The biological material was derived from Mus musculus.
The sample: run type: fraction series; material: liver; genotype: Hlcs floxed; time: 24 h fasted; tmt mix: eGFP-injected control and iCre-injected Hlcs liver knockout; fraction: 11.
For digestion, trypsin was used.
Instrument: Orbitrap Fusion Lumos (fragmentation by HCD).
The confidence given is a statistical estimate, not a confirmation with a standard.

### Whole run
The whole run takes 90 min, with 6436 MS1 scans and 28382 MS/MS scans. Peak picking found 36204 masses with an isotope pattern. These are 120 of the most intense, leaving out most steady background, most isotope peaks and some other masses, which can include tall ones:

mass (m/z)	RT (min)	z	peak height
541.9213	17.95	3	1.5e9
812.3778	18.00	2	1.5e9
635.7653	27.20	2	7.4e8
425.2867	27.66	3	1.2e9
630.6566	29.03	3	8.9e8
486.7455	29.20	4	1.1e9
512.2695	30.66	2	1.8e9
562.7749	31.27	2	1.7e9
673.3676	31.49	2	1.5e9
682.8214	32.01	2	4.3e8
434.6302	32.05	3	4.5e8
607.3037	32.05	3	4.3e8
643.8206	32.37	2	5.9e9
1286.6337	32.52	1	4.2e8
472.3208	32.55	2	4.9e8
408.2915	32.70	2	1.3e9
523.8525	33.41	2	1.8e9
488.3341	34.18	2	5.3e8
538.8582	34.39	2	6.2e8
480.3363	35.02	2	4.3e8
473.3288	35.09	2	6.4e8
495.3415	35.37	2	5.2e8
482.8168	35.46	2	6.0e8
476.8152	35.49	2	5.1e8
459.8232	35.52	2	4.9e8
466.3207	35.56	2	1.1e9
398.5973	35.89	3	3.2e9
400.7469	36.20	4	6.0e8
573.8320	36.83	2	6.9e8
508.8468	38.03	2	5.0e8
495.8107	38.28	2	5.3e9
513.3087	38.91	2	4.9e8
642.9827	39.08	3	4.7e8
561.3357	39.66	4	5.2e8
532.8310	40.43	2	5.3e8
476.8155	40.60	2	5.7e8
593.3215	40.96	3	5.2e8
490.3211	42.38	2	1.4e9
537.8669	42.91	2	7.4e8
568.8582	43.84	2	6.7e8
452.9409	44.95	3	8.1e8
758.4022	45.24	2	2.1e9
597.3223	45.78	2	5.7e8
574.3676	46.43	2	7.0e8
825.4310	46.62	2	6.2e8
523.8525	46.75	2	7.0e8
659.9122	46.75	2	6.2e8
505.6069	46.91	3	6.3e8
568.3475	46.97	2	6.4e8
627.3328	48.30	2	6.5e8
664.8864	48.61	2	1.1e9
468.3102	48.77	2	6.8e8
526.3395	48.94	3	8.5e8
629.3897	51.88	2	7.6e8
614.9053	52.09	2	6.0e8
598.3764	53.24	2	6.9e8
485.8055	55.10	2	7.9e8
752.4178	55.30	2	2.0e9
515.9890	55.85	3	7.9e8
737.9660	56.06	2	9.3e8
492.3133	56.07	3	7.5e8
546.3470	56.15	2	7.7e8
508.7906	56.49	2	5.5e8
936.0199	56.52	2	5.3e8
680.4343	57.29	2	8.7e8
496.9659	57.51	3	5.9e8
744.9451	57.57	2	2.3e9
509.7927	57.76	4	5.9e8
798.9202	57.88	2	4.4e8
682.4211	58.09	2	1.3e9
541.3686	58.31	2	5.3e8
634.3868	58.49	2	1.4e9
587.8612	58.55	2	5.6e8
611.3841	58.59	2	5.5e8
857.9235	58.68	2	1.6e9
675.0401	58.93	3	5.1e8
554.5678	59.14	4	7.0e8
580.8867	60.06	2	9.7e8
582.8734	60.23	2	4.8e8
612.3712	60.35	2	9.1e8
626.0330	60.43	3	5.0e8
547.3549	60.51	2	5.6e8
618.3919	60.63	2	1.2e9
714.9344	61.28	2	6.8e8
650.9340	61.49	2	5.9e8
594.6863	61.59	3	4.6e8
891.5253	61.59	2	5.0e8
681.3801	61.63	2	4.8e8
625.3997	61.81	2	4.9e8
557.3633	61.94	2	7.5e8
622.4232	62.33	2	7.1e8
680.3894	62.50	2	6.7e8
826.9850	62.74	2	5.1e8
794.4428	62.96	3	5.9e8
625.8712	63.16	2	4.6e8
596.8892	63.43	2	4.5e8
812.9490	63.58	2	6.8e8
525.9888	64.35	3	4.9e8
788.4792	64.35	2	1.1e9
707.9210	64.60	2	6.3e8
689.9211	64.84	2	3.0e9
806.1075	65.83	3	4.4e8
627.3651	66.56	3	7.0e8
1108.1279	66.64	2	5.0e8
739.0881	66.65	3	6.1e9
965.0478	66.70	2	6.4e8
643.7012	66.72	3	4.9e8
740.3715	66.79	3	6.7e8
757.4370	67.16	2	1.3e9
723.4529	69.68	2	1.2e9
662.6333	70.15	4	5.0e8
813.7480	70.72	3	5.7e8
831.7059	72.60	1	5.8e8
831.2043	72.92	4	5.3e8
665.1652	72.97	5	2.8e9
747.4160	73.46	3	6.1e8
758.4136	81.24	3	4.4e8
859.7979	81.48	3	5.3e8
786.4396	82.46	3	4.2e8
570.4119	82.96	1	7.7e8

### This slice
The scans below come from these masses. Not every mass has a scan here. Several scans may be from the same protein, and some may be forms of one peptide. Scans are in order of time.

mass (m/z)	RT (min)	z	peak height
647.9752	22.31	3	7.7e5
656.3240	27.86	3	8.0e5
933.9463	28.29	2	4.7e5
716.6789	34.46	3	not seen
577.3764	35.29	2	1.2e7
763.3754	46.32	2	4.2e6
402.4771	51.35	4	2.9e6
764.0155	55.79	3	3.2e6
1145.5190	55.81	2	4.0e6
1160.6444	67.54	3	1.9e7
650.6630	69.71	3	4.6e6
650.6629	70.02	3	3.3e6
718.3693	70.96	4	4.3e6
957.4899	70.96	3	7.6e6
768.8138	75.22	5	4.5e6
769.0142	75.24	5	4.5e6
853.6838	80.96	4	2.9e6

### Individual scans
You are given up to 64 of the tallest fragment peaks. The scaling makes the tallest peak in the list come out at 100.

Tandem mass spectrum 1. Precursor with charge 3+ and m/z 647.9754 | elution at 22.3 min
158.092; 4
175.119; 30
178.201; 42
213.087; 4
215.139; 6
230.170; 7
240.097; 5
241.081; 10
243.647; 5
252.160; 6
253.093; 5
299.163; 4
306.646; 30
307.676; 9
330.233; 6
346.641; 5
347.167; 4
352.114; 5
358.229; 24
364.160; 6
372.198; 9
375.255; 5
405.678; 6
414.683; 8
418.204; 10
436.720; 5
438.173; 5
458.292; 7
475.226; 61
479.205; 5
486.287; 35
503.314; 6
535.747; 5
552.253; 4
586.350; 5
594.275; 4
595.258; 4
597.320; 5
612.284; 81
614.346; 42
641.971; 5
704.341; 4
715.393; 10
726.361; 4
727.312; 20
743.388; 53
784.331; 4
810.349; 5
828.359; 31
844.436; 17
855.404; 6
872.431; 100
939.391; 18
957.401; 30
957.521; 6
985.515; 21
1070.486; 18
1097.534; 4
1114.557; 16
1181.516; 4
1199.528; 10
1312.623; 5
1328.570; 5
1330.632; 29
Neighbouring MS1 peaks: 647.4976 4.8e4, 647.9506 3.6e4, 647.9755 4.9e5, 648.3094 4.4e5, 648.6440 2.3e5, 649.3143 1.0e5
Labelled peaks:
175.119,y1
347.167,y3
418.204,y4
475.226,y5
612.284,y6
306.646,y6^2
727.312,y7
364.160,y7^2
828.359,y8
414.683,y8^2
957.401,y9
479.205,y9^2
1070.486,y10
535.747,y10^2
1199.528,y11
1328.570,y12
358.229,b1
486.287,b2
614.346,b3
743.388,b4
872.431,b5
985.515,b6
1114.557,b7
1330.632,b9
158.092,y1-NH3
594.275,y6-H2O
595.258,y6-NH3
810.349,y8-H2O
405.678,y8-H2O^2
939.391,y9-H2O
1181.516,y11-H2O
784.331,y14-NH3^2
597.320,b3-NH3
726.361,b4-NH3
855.404,b5-NH3
1097.534,b7-NH3
1312.623,b9-H2O
330.233,a1
458.292,a2
586.350,a3
715.393,a4
844.436,a5
957.521,a6
641.971,prec-H2O^3
253.093,internal DH
230.170,tag ion
Peptide call: (tmt)-QQQEELETDHGAGDR
Conf.: 0.99

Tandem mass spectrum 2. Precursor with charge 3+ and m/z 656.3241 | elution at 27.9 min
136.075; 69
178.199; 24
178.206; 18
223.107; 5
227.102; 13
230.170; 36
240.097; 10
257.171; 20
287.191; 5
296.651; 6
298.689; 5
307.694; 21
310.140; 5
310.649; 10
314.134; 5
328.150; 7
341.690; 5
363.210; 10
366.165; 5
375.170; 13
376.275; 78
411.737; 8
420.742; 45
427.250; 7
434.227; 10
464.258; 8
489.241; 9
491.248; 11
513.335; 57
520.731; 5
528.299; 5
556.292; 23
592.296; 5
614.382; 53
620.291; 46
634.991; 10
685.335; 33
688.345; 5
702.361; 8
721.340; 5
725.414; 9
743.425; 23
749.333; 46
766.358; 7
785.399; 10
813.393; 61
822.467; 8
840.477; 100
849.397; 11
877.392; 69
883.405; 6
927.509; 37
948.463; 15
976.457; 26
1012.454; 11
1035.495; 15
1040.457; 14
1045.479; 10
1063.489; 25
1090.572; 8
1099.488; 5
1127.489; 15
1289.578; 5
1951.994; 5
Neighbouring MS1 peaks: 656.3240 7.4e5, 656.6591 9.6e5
Labelled peaks:
376.275,y1
513.335,y2
257.171,y2^2
614.382,y3
307.694,y3^2
743.425,y4
840.477,y5
420.742,y5^2
927.509,y6
464.258,y6^2
1090.572,y7
287.191,b1
434.227,b2
491.248,b3
620.291,b4
749.333,b5
877.392,b6
1040.457,b7
1127.489,b8
298.689,y3-H2O^2
725.414,y4-H2O
363.210,y4-H2O^2
822.467,y5-H2O
411.737,y5-H2O^2
427.250,b3-CH4SO
556.292,b4-CH4SO
685.335,b5-CH4SO
813.393,b6-CH4SO
976.457,b7-CH4SO
1063.489,b8-CH4SO
1289.578,b10-CH4SO
592.296,a4
721.340,a5
849.397,a6
1012.454,a7
1099.488,a8
634.991,prec-CH4SO^3
227.102,internal PE
310.140,internal PET-H2O
314.134,internal SPE
328.150,internal PET
136.075,imm Y
230.170,tag ion
Peptide call: (tmt)-GM(ox)GEEQYSPETHK(tmt)
Conf.: 0.99

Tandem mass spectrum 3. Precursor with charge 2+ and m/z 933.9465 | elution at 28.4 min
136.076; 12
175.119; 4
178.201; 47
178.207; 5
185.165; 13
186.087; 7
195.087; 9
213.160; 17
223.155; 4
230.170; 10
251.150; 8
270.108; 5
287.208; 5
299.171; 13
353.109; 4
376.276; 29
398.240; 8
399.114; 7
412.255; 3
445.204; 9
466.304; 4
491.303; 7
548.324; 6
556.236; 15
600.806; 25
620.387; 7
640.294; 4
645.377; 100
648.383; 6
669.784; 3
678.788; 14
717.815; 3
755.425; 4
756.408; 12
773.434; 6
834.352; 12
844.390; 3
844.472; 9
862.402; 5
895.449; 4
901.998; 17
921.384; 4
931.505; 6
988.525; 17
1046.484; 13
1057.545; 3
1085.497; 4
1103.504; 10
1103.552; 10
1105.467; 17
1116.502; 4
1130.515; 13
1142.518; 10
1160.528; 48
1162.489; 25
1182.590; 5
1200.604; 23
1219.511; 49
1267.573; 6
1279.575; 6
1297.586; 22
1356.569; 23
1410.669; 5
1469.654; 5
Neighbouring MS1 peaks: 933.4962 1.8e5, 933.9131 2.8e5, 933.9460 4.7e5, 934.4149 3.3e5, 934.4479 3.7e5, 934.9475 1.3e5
Labelled peaks: nothing assigned
Peptide call: no reliable match

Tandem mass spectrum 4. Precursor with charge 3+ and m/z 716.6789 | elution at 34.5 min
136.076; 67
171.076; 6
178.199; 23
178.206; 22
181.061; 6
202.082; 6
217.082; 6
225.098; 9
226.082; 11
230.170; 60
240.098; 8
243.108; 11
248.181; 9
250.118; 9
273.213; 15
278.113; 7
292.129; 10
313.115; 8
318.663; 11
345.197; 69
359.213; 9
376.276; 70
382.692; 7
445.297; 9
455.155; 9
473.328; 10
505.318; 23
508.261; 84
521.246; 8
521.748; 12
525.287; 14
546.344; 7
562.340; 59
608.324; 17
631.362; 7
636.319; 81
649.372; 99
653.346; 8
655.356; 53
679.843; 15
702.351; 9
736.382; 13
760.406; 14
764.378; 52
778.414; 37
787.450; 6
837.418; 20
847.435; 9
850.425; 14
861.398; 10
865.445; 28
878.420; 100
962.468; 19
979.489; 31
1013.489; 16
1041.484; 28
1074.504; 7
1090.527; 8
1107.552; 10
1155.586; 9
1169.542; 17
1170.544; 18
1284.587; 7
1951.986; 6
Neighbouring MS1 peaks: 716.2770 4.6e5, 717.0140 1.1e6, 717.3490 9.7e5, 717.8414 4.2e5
Labelled peaks:
376.276,y1
505.318,y2
562.340,y3
649.372,y4
778.414,y5
865.445,y6
979.489,y7
1107.552,y8
345.197,b1
508.261,b2
636.319,b3
764.378,b4
878.420,b5
1041.484,b6
1169.542,b7
631.362,y4-H2O
760.406,y5-H2O
847.435,y6-H2O
962.468,y7-NH3
1090.527,y8-NH3
861.398,b5-NH3
608.324,a3
736.382,a4
850.425,a5
1013.489,a6
202.082,internal NS
217.082,internal SE
243.108,internal QN
250.118,internal NY-CO
278.113,internal NY
292.129,internal YQ
136.076,imm Y
230.170,tag ion
1170.544,b7 isotope
Peptide call: (tmt)-N(deam)YQQNYQNSESGEK(tmt)
Conf.: 0.99

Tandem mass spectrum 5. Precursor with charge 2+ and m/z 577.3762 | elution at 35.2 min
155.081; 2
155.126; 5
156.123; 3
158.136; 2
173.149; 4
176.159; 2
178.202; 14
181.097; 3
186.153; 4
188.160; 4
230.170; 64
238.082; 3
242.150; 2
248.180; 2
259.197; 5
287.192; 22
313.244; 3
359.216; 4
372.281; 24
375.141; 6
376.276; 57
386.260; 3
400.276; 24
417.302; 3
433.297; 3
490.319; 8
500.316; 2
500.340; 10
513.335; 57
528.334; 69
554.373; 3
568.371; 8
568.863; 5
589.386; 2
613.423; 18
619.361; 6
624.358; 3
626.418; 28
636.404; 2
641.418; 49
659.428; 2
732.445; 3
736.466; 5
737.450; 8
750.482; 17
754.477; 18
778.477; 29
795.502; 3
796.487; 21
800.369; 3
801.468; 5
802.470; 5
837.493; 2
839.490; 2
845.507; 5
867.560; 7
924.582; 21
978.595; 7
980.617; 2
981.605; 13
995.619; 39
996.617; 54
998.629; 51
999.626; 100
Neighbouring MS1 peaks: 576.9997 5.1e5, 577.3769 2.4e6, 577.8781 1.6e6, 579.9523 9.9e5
Labelled peaks: nothing assigned
Peptide call: no confident match

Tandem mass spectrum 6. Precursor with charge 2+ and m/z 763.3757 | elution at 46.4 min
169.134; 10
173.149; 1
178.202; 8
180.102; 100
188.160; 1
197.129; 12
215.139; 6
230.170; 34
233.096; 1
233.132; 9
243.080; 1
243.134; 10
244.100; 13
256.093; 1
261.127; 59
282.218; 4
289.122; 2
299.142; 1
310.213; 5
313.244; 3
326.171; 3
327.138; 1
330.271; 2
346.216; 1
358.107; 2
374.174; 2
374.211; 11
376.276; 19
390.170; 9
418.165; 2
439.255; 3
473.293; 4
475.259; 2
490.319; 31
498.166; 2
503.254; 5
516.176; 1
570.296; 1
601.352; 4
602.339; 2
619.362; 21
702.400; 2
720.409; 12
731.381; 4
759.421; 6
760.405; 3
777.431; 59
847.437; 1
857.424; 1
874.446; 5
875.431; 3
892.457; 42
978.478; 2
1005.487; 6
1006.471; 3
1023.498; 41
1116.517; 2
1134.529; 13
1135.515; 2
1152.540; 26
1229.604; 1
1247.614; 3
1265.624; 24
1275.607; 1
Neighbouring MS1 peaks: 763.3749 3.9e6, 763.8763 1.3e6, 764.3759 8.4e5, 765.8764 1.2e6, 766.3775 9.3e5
Labelled peaks:
376.276,y1
490.319,y2
619.362,y3
720.409,y4
777.431,y5
892.457,y6
1023.498,y7
1152.540,y8
1265.624,y9
261.127,b2
374.211,b3
503.254,b4
473.293,y2-NH3
601.352,y3-H2O
602.339,y3-NH3
702.400,y4-H2O
759.421,y5-H2O
760.405,y5-NH3
874.446,y6-H2O
875.431,y6-NH3
1005.487,y7-H2O
1006.471,y7-NH3
1134.529,y8-H2O
1135.515,y8-NH3
1247.614,y9-H2O
197.129,b2-CH4SO
310.213,b3-CH4SO
439.255,b4-CH4SO
570.296,b5-CH4SO
233.132,a2
346.216,a3
475.259,a4
731.381,prec-CH4SO^2
215.139,internal IE-CO
243.134,internal IE
374.174,internal IEM
390.170,internal M(ox)IE
230.170,tag ion
Peptide call: LM(ox)IEMDGTENK(tmt)
Conf.: 0.99

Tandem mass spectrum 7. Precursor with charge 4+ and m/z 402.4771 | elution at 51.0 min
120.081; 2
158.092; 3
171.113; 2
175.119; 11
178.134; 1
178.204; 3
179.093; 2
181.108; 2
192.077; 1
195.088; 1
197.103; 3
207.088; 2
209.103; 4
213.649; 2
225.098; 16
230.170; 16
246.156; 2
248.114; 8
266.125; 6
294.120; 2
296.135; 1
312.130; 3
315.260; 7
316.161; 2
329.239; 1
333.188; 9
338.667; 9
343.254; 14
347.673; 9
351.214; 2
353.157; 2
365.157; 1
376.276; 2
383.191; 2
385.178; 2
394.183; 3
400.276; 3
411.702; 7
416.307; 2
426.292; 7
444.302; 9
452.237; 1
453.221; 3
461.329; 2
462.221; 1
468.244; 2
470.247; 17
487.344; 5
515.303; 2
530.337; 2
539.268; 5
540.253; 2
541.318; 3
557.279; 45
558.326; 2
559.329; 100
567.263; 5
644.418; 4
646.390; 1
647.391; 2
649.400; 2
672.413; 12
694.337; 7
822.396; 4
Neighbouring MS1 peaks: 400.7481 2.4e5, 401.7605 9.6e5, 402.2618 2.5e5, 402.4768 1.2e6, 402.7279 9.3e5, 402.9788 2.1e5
Labelled peaks:
175.119,y1
246.156,y2
333.188,y3
470.247,y4
557.279,y5
694.337,y6
347.673,y6^2
383.191,y7^2
822.396,y8
411.702,y8^2
468.244,y9^2
343.254,b1
444.302,b2
559.329,b3
672.413,b4
158.092,y1-NH3
316.161,y3-NH3
452.237,y4-H2O
453.221,y4-NH3
539.268,y5-H2O
540.253,y5-NH3
338.667,y6-H2O^2
426.292,b2-H2O
541.318,b3-H2O
315.260,a1
416.307,a2
644.418,a4
171.113,internal LG
181.108,internal AH-CO
197.103,internal HS-CO
207.088,internal HS-H2O
209.103,internal AH
225.098,internal HS
266.125,internal GAH
294.120,internal SHS-H2O
296.135,internal AHS
312.130,internal SHS
353.157,internal GAHS
230.170,tag ion
Peptide call: (tmt)-LTDLLGAHSHSAR
Conf.: 0.99

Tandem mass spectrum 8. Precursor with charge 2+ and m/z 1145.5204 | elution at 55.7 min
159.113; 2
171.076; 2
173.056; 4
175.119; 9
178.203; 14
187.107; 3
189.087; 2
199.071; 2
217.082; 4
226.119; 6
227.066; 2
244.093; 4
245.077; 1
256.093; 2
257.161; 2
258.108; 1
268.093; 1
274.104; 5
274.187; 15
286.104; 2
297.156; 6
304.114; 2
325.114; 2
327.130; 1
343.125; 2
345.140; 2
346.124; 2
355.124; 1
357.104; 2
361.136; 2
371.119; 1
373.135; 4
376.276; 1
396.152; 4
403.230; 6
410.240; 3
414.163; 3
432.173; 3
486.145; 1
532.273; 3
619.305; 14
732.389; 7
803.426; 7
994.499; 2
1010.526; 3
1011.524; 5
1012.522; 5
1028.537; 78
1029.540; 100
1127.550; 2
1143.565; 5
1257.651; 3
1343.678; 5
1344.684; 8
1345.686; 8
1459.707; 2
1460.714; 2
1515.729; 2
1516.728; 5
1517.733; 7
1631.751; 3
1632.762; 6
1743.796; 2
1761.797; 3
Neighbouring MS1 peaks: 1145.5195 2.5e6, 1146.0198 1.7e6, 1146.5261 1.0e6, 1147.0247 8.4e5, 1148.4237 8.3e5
Labelled peaks:
175.119,y1
274.187,y2
403.230,y3
532.273,y4
619.305,y5
732.389,y6
803.426,y7
1028.537,y9
1143.565,y10
1343.678,y12
1515.729,y14
187.107,b2
257.161,y2-NH3
1010.526,y9-H2O
159.113,a2
244.093,internal DGA
256.093,internal TDG-H2O
258.108,internal GAE
274.104,internal TDG
286.104,internal STD-H2O
297.156,internal PQA
304.114,internal STD
345.140,internal TDGA
346.124,internal SEE
361.136,internal STDG
373.135,internal DGAE
410.240,internal PQAL
1029.540,y9 isotope
1344.684,y12 isotope
1345.686,y12 2nd isotope
Peptide call: VSTDGAEDGDSLDPQALSEEVR
Conf.: 0.99

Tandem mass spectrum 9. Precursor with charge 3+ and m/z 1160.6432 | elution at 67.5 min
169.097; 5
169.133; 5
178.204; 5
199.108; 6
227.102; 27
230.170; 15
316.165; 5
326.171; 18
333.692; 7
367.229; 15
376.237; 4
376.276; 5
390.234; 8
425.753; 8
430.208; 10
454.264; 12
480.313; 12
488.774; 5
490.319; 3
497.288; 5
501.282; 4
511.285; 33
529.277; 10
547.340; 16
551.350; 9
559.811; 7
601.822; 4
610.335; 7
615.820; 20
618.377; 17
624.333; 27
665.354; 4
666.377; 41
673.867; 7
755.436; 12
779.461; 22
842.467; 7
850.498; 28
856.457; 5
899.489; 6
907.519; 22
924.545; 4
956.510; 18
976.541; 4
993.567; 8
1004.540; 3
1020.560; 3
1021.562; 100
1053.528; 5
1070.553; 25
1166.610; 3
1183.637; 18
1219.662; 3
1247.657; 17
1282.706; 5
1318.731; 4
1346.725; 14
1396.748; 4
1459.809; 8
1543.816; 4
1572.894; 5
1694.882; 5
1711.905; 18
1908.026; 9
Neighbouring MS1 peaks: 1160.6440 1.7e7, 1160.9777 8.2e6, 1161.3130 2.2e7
Labelled peaks:
376.276,y1
490.319,y2
547.340,y3
618.377,y4
755.436,y5
842.467,y6
899.489,y7
956.510,y8
1070.553,y9
1183.637,y10
1282.706,y11
1396.748,y12
1543.816,y13
1711.905,y15
856.457,y15^2
1908.026,y17
367.229,b1
480.313,b2
551.350,b3
666.377,b4
333.692,b4^2
779.461,b5
390.234,b5^2
850.498,b6
425.753,b6^2
907.519,b7
454.264,b7^2
1021.562,b8
511.285,b8^2
559.811,b9^2
1247.657,b10
624.333,b10^2
1346.725,b11
673.867,b11^2
1459.809,b12
1572.894,b13
1053.528,y9-NH3
1166.610,y10-NH3
1694.882,y15-NH3
1004.540,b8-NH3
615.820,b10-NH3^2
665.354,b11-NH3^2
993.567,a8
1219.662,a10
1318.731,a11
169.097,internal PA
199.108,internal PE-CO
227.102,internal PE
316.165,internal PAF
326.171,internal PEV
430.208,internal PAFN
529.277,internal PAFNV
230.170,tag ion
Peptide call: (tmt)-HIADLAGNPEVILPVPAFNVINGGSHAGNK(tmt)
Conf.: 0.99

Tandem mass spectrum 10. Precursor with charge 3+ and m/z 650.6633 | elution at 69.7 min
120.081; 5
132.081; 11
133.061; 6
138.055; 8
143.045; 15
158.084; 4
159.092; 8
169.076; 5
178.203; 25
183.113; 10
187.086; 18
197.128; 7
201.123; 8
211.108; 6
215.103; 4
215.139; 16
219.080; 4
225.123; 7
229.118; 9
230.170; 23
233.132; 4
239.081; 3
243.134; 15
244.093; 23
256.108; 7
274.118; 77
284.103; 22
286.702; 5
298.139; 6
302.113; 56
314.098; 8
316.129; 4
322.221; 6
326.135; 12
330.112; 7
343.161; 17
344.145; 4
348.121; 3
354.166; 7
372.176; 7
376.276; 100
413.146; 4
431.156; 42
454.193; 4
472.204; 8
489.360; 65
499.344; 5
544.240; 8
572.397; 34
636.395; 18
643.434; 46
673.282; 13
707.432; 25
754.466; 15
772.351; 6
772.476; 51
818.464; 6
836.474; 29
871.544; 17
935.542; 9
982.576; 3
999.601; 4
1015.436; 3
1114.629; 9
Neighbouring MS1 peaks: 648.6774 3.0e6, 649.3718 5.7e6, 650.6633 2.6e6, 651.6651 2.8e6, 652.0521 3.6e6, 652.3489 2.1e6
Labelled peaks:
376.276,y1
489.360,y2
636.395,y3
707.432,y4
836.474,y5
935.542,y6
302.113,b2
431.156,b3
544.240,b4
673.282,b5
772.351,b6
1015.436,b8
572.397,y3-CH4SO
643.434,y4-CH4SO
772.476,y5-CH4SO
818.464,y5-H2O
871.544,y6-CH4SO
999.601,y7-CH4SO
1114.629,y8-CH4SO
284.103,b2-H2O
413.146,b3-H2O
274.118,a2
201.123,internal EV-CO
211.108,internal EV-H2O
215.103,internal VD
215.139,internal EI-CO
219.080,internal AM(ox)
225.123,internal EI-H2O
229.118,internal EV
243.134,internal EI
244.093,internal DQ
316.129,internal WE
326.135,internal EVD-H2O
330.112,internal EAM(ox)-H2O
343.161,internal VDQ
344.145,internal EVD
348.121,internal EAM(ox)
354.166,internal EIE-H2O
372.176,internal EIE
472.204,internal EVDQ
159.092,imm W
230.170,tag ion
Peptide call: DWEIEVDQVEAM(ox)IK(tmt)
Conf.: 0.99

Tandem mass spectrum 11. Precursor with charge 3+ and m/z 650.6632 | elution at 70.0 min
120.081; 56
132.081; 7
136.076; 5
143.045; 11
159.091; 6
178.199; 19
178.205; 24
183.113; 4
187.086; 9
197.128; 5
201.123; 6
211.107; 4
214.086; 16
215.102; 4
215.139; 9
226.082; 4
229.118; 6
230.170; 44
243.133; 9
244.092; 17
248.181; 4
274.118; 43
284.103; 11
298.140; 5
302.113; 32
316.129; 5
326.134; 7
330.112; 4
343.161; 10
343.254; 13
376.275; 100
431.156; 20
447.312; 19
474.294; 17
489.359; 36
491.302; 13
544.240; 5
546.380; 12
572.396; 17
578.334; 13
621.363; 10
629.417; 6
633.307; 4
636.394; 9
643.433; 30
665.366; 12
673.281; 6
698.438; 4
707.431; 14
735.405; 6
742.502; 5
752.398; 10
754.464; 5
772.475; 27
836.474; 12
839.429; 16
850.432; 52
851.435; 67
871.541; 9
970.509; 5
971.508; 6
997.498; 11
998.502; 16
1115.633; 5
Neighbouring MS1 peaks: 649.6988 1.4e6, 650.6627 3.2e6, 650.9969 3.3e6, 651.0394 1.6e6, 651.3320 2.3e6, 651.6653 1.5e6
Same precursor as scan 10 and at about the same time. Recurring here: that scan's b3, b4, b5, y1, y2, y3, y4 and y5.
Labelled peaks:
376.275,y1
489.359,y2
636.394,y3
707.431,y4
836.474,y5
302.113,b2
431.156,b3
544.240,b4
673.281,b5
572.396,y3-CH4SO
643.433,y4-CH4SO
772.475,y5-CH4SO
871.541,y6-CH4SO
284.103,b2-H2O
274.118,a2
343.161,internal VDQ
159.091,imm W
230.170,tag ion
Peptide call: DWEIEVDQVEAM(ox)IK(tmt)
Conf.: 0.99

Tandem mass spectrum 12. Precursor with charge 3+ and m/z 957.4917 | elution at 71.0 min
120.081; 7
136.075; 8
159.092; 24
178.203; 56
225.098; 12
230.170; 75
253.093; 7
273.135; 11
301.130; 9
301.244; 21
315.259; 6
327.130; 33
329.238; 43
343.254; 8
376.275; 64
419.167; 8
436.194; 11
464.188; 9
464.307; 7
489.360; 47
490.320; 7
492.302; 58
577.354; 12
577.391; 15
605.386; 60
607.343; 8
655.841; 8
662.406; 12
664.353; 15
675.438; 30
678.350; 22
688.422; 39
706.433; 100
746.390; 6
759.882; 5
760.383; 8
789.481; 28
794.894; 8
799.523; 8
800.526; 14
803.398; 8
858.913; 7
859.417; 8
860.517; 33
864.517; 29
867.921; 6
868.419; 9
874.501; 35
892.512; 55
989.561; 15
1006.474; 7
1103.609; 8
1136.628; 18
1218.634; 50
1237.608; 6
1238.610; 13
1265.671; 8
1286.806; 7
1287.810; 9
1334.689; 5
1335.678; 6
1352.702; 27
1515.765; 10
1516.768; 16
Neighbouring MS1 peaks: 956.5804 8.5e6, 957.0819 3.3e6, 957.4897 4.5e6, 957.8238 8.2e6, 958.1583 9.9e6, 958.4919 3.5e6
Labelled peaks:
376.275,y1
489.360,y2
675.438,y3
789.481,y4
860.517,y5
1136.628,y7
1265.671,y8
1352.702,y9
1515.765,y10
329.238,b1
492.302,b2
605.386,b3
706.433,b4
892.512,b5
989.561,b6
1103.609,b7
1218.634,b8
678.350,b9^2
759.882,b10^2
803.398,b11^2
867.921,b12^2
1334.689,y9-H2O
1335.678,y9-NH3
688.422,b4-H2O
874.501,b5-H2O
858.913,b12-H2O^2
301.244,a1
464.307,a2
577.391,a3
864.517,a5
225.098,internal DH-CO
253.093,internal DH
273.135,internal HY-CO
301.130,internal HY
327.130,internal PND
464.188,internal PNDH
120.081,imm F
136.075,imm Y
159.092,imm W
230.170,tag ion
760.383,b10^2 isotope
859.417,b12-H2O^2 isotope
868.419,b12^2 isotope
1516.768,y10 isotope
Peptide call: (tmt)-VYITWPNDHYSEFEANWLK(tmt)
Conf.: 0.99

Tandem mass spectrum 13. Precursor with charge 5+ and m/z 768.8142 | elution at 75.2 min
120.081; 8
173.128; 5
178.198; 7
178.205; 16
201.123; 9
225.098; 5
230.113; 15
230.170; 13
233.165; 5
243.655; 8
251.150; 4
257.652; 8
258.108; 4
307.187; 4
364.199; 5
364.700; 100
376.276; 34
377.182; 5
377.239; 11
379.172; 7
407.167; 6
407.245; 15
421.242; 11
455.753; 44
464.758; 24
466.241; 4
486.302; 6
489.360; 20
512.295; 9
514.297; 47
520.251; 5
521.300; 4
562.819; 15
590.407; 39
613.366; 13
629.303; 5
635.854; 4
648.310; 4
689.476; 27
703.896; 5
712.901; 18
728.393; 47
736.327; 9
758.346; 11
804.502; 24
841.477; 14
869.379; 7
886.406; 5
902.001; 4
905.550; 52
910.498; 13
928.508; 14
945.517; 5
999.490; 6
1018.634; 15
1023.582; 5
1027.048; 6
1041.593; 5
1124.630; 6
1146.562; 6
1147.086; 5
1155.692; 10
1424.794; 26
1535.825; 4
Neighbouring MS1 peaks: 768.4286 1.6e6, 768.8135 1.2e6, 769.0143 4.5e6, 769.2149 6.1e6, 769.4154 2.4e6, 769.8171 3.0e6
Labelled peaks:
376.276,y1
489.360,y2
590.407,y3
689.476,y4
804.502,y5
905.550,y6
1018.634,y7
1155.692,y8
1424.794,y11
712.901,y11^2
902.001,y14^2
945.517,y15^2
1027.048,y16^2
377.239,b1
514.297,b2
257.652,b2^2
613.366,b3
307.187,b3^2
728.393,b4
364.700,b4^2
841.477,b5
421.242,b5^2
928.508,b6
464.758,b6^2
1041.593,b7
521.300,b7^2
635.854,b9^2
703.896,y11-H2O^2
1535.825,y12-NH3
1147.086,y18-NH3^2
910.498,b6-H2O
455.753,b6-H2O^2
1023.582,b7-H2O
512.295,b7-H2O^2
1124.630,b8-H2O
562.819,b8-H2O^2
486.302,a2
173.128,internal IS-CO
201.123,internal IS
225.098,internal SH
230.113,internal TQ
251.150,internal HL
258.108,internal QE
377.182,internal TQF
407.167,internal PGDH
466.241,internal SHLQ
520.251,internal PGDHL
120.081,imm F
230.170,tag ion
Peptide call: (tmt)-FHVDISLTQFIQEYSHLQPGDHLTDVTLK(tmt)
Conf.: 0.99

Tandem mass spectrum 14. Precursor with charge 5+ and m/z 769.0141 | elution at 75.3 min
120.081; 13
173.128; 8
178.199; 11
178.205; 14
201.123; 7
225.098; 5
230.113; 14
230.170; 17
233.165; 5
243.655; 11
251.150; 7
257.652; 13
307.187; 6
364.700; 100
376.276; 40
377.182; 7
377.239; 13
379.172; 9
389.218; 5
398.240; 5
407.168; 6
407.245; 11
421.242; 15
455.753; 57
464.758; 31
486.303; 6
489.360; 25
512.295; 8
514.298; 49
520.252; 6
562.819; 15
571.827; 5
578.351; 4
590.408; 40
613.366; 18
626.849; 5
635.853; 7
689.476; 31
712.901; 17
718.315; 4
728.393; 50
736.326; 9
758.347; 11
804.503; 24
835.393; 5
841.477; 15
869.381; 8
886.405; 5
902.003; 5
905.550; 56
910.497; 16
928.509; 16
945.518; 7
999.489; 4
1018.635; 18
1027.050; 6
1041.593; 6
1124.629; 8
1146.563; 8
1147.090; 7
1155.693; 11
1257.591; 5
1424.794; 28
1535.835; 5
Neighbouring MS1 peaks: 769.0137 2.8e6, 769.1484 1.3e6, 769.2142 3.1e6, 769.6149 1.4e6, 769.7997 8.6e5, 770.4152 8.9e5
Labelled peaks:
376.276,y1
489.360,y2
590.408,y3
689.476,y4
804.503,y5
905.550,y6
1018.635,y7
1155.693,y8
578.351,y8^2
1424.794,y11
712.901,y11^2
902.003,y14^2
945.518,y15^2
1027.050,y16^2
377.239,b1
514.298,b2
257.652,b2^2
613.366,b3
307.187,b3^2
728.393,b4
364.700,b4^2
841.477,b5
421.242,b5^2
928.509,b6
464.758,b6^2
1041.593,b7
571.827,b8^2
635.853,b9^2
1535.835,y12-NH3
1147.090,y18-NH3^2
910.497,b6-H2O
455.753,b6-H2O^2
512.295,b7-H2O^2
1124.629,b8-H2O
562.819,b8-H2O^2
626.849,b9-H2O^2
486.303,a2
173.128,internal IS-CO
201.123,internal IS
225.098,internal SH
230.113,internal TQ
251.150,internal HL
377.182,internal TQF
389.218,internal QFI
407.168,internal PGDH
520.252,internal PGDHL
120.081,imm F
230.170,tag ion
Peptide call: (tmt)-FHVDISLTQFIQEYSHLQPGDHLTDVTLK(tmt) as its M+1 isotope
Conf.: 0.99

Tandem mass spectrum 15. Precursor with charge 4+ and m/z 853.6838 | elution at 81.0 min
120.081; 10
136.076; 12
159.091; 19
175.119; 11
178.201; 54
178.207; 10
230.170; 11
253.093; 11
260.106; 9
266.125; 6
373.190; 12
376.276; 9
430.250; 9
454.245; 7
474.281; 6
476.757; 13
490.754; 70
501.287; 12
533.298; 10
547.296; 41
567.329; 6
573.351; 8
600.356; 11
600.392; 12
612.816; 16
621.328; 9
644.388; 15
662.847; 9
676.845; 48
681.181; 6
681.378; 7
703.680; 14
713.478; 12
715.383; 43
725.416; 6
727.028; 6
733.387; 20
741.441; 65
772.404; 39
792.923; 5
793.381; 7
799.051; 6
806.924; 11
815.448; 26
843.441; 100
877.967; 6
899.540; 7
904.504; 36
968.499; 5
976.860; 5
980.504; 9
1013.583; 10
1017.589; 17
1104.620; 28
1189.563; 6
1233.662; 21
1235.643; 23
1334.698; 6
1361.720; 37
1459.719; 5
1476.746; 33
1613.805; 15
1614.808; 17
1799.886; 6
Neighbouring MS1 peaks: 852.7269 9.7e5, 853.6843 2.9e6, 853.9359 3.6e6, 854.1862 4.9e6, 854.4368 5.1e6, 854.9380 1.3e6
Labelled peaks:
175.119,y1
474.281,y3
573.351,y4
644.388,y5
741.441,y6
904.504,y7
1017.589,y8
1104.620,y9
1233.662,y10
1361.720,y12
1476.746,y13
1613.805,y14
1799.886,y15
430.250,b2
501.287,b3
600.356,b4
715.383,b5
772.404,b6
843.441,b7
980.504,b8
490.754,b8^2
547.296,b9^2
612.816,b10^2
676.845,b11^2
733.387,b12^2
806.924,b13^2
968.499,b15^2
727.028,b18^3
799.051,b20^3
1459.719,y13-NH3
1189.563,b20-NH3^2
815.448,a7
253.093,internal HD
260.106,internal MQ
266.125,internal GAH
373.190,internal LMQ
454.245,internal PAVW
567.329,internal PAVWL
120.081,imm F
136.076,imm Y
159.091,imm W
230.170,tag ion
1614.808,y14 isotope
Peptide call: (tmt)-AEAVDGAHLMQIFWHDGAESLYPAVWLR
Conf.: 0.99

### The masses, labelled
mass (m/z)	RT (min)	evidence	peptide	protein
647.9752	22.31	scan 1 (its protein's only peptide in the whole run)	(tmt)-QQQEELETDHGAGDR	Bysl (rests on one peptide)
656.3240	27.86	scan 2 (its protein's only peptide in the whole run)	(tmt)-GM(ox)GEEQYSPETHK(tmt)	Atp13a3 (rests on one peptide)
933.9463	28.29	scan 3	unknown	-
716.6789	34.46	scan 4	(tmt)-N(deam)YQQNYQNSESGEK(tmt)	Ybx1
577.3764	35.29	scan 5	unknown	-
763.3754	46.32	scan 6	LM(ox)IEMDGTENK(tmt)	Eno1
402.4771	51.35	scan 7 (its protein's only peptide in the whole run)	(tmt)-LTDLLGAHSHSAR	Urad (rests on one peptide)
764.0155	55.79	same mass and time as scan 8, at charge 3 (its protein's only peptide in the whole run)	VSTDGAEDGDSLDPQALSEEVR	Apoa5 (rests on one peptide)
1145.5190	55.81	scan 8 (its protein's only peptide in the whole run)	VSTDGAEDGDSLDPQALSEEVR	Apoa5 (rests on one peptide)
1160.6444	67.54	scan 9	(tmt)-HIADLAGNPEVILPVPAFNVINGGSHAGNK(tmt)	Eno1
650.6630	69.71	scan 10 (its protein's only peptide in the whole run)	DWEIEVDQVEAM(ox)IK(tmt)	Iigp1 (rests on one peptide)
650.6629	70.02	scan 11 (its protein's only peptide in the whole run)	DWEIEVDQVEAM(ox)IK(tmt)	Iigp1 (rests on one peptide)
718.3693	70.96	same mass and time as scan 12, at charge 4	(tmt)-VYITWPNDHYSEFEANWLK(tmt)	Bbox1
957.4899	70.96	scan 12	(tmt)-VYITWPNDHYSEFEANWLK(tmt)	Bbox1
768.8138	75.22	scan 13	(tmt)-FHVDISLTQFIQEYSHLQPGDHLTDVTLK(tmt)	Kars1
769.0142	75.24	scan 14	(tmt)-FHVDISLTQFIQEYSHLQPGDHLTDVTLK(tmt) as its M+1 isotope	Kars1
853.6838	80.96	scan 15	(tmt)-AEAVDGAHLMQIFWHDGAESLYPAVWLR	Bbox1

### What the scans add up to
- Scans 6 and 9: 2 peptides of Alpha-enolase (Eno1, P17182). These scans cover residues 93-103 and 133-162 of its 434 residues.
- Scans 12 and 15: 2 peptides of Gamma-butyrobetaine dioxygenase (Bbox1, Q924Y0). These scans cover residues 8-35 and 74-92 of its 387 residues.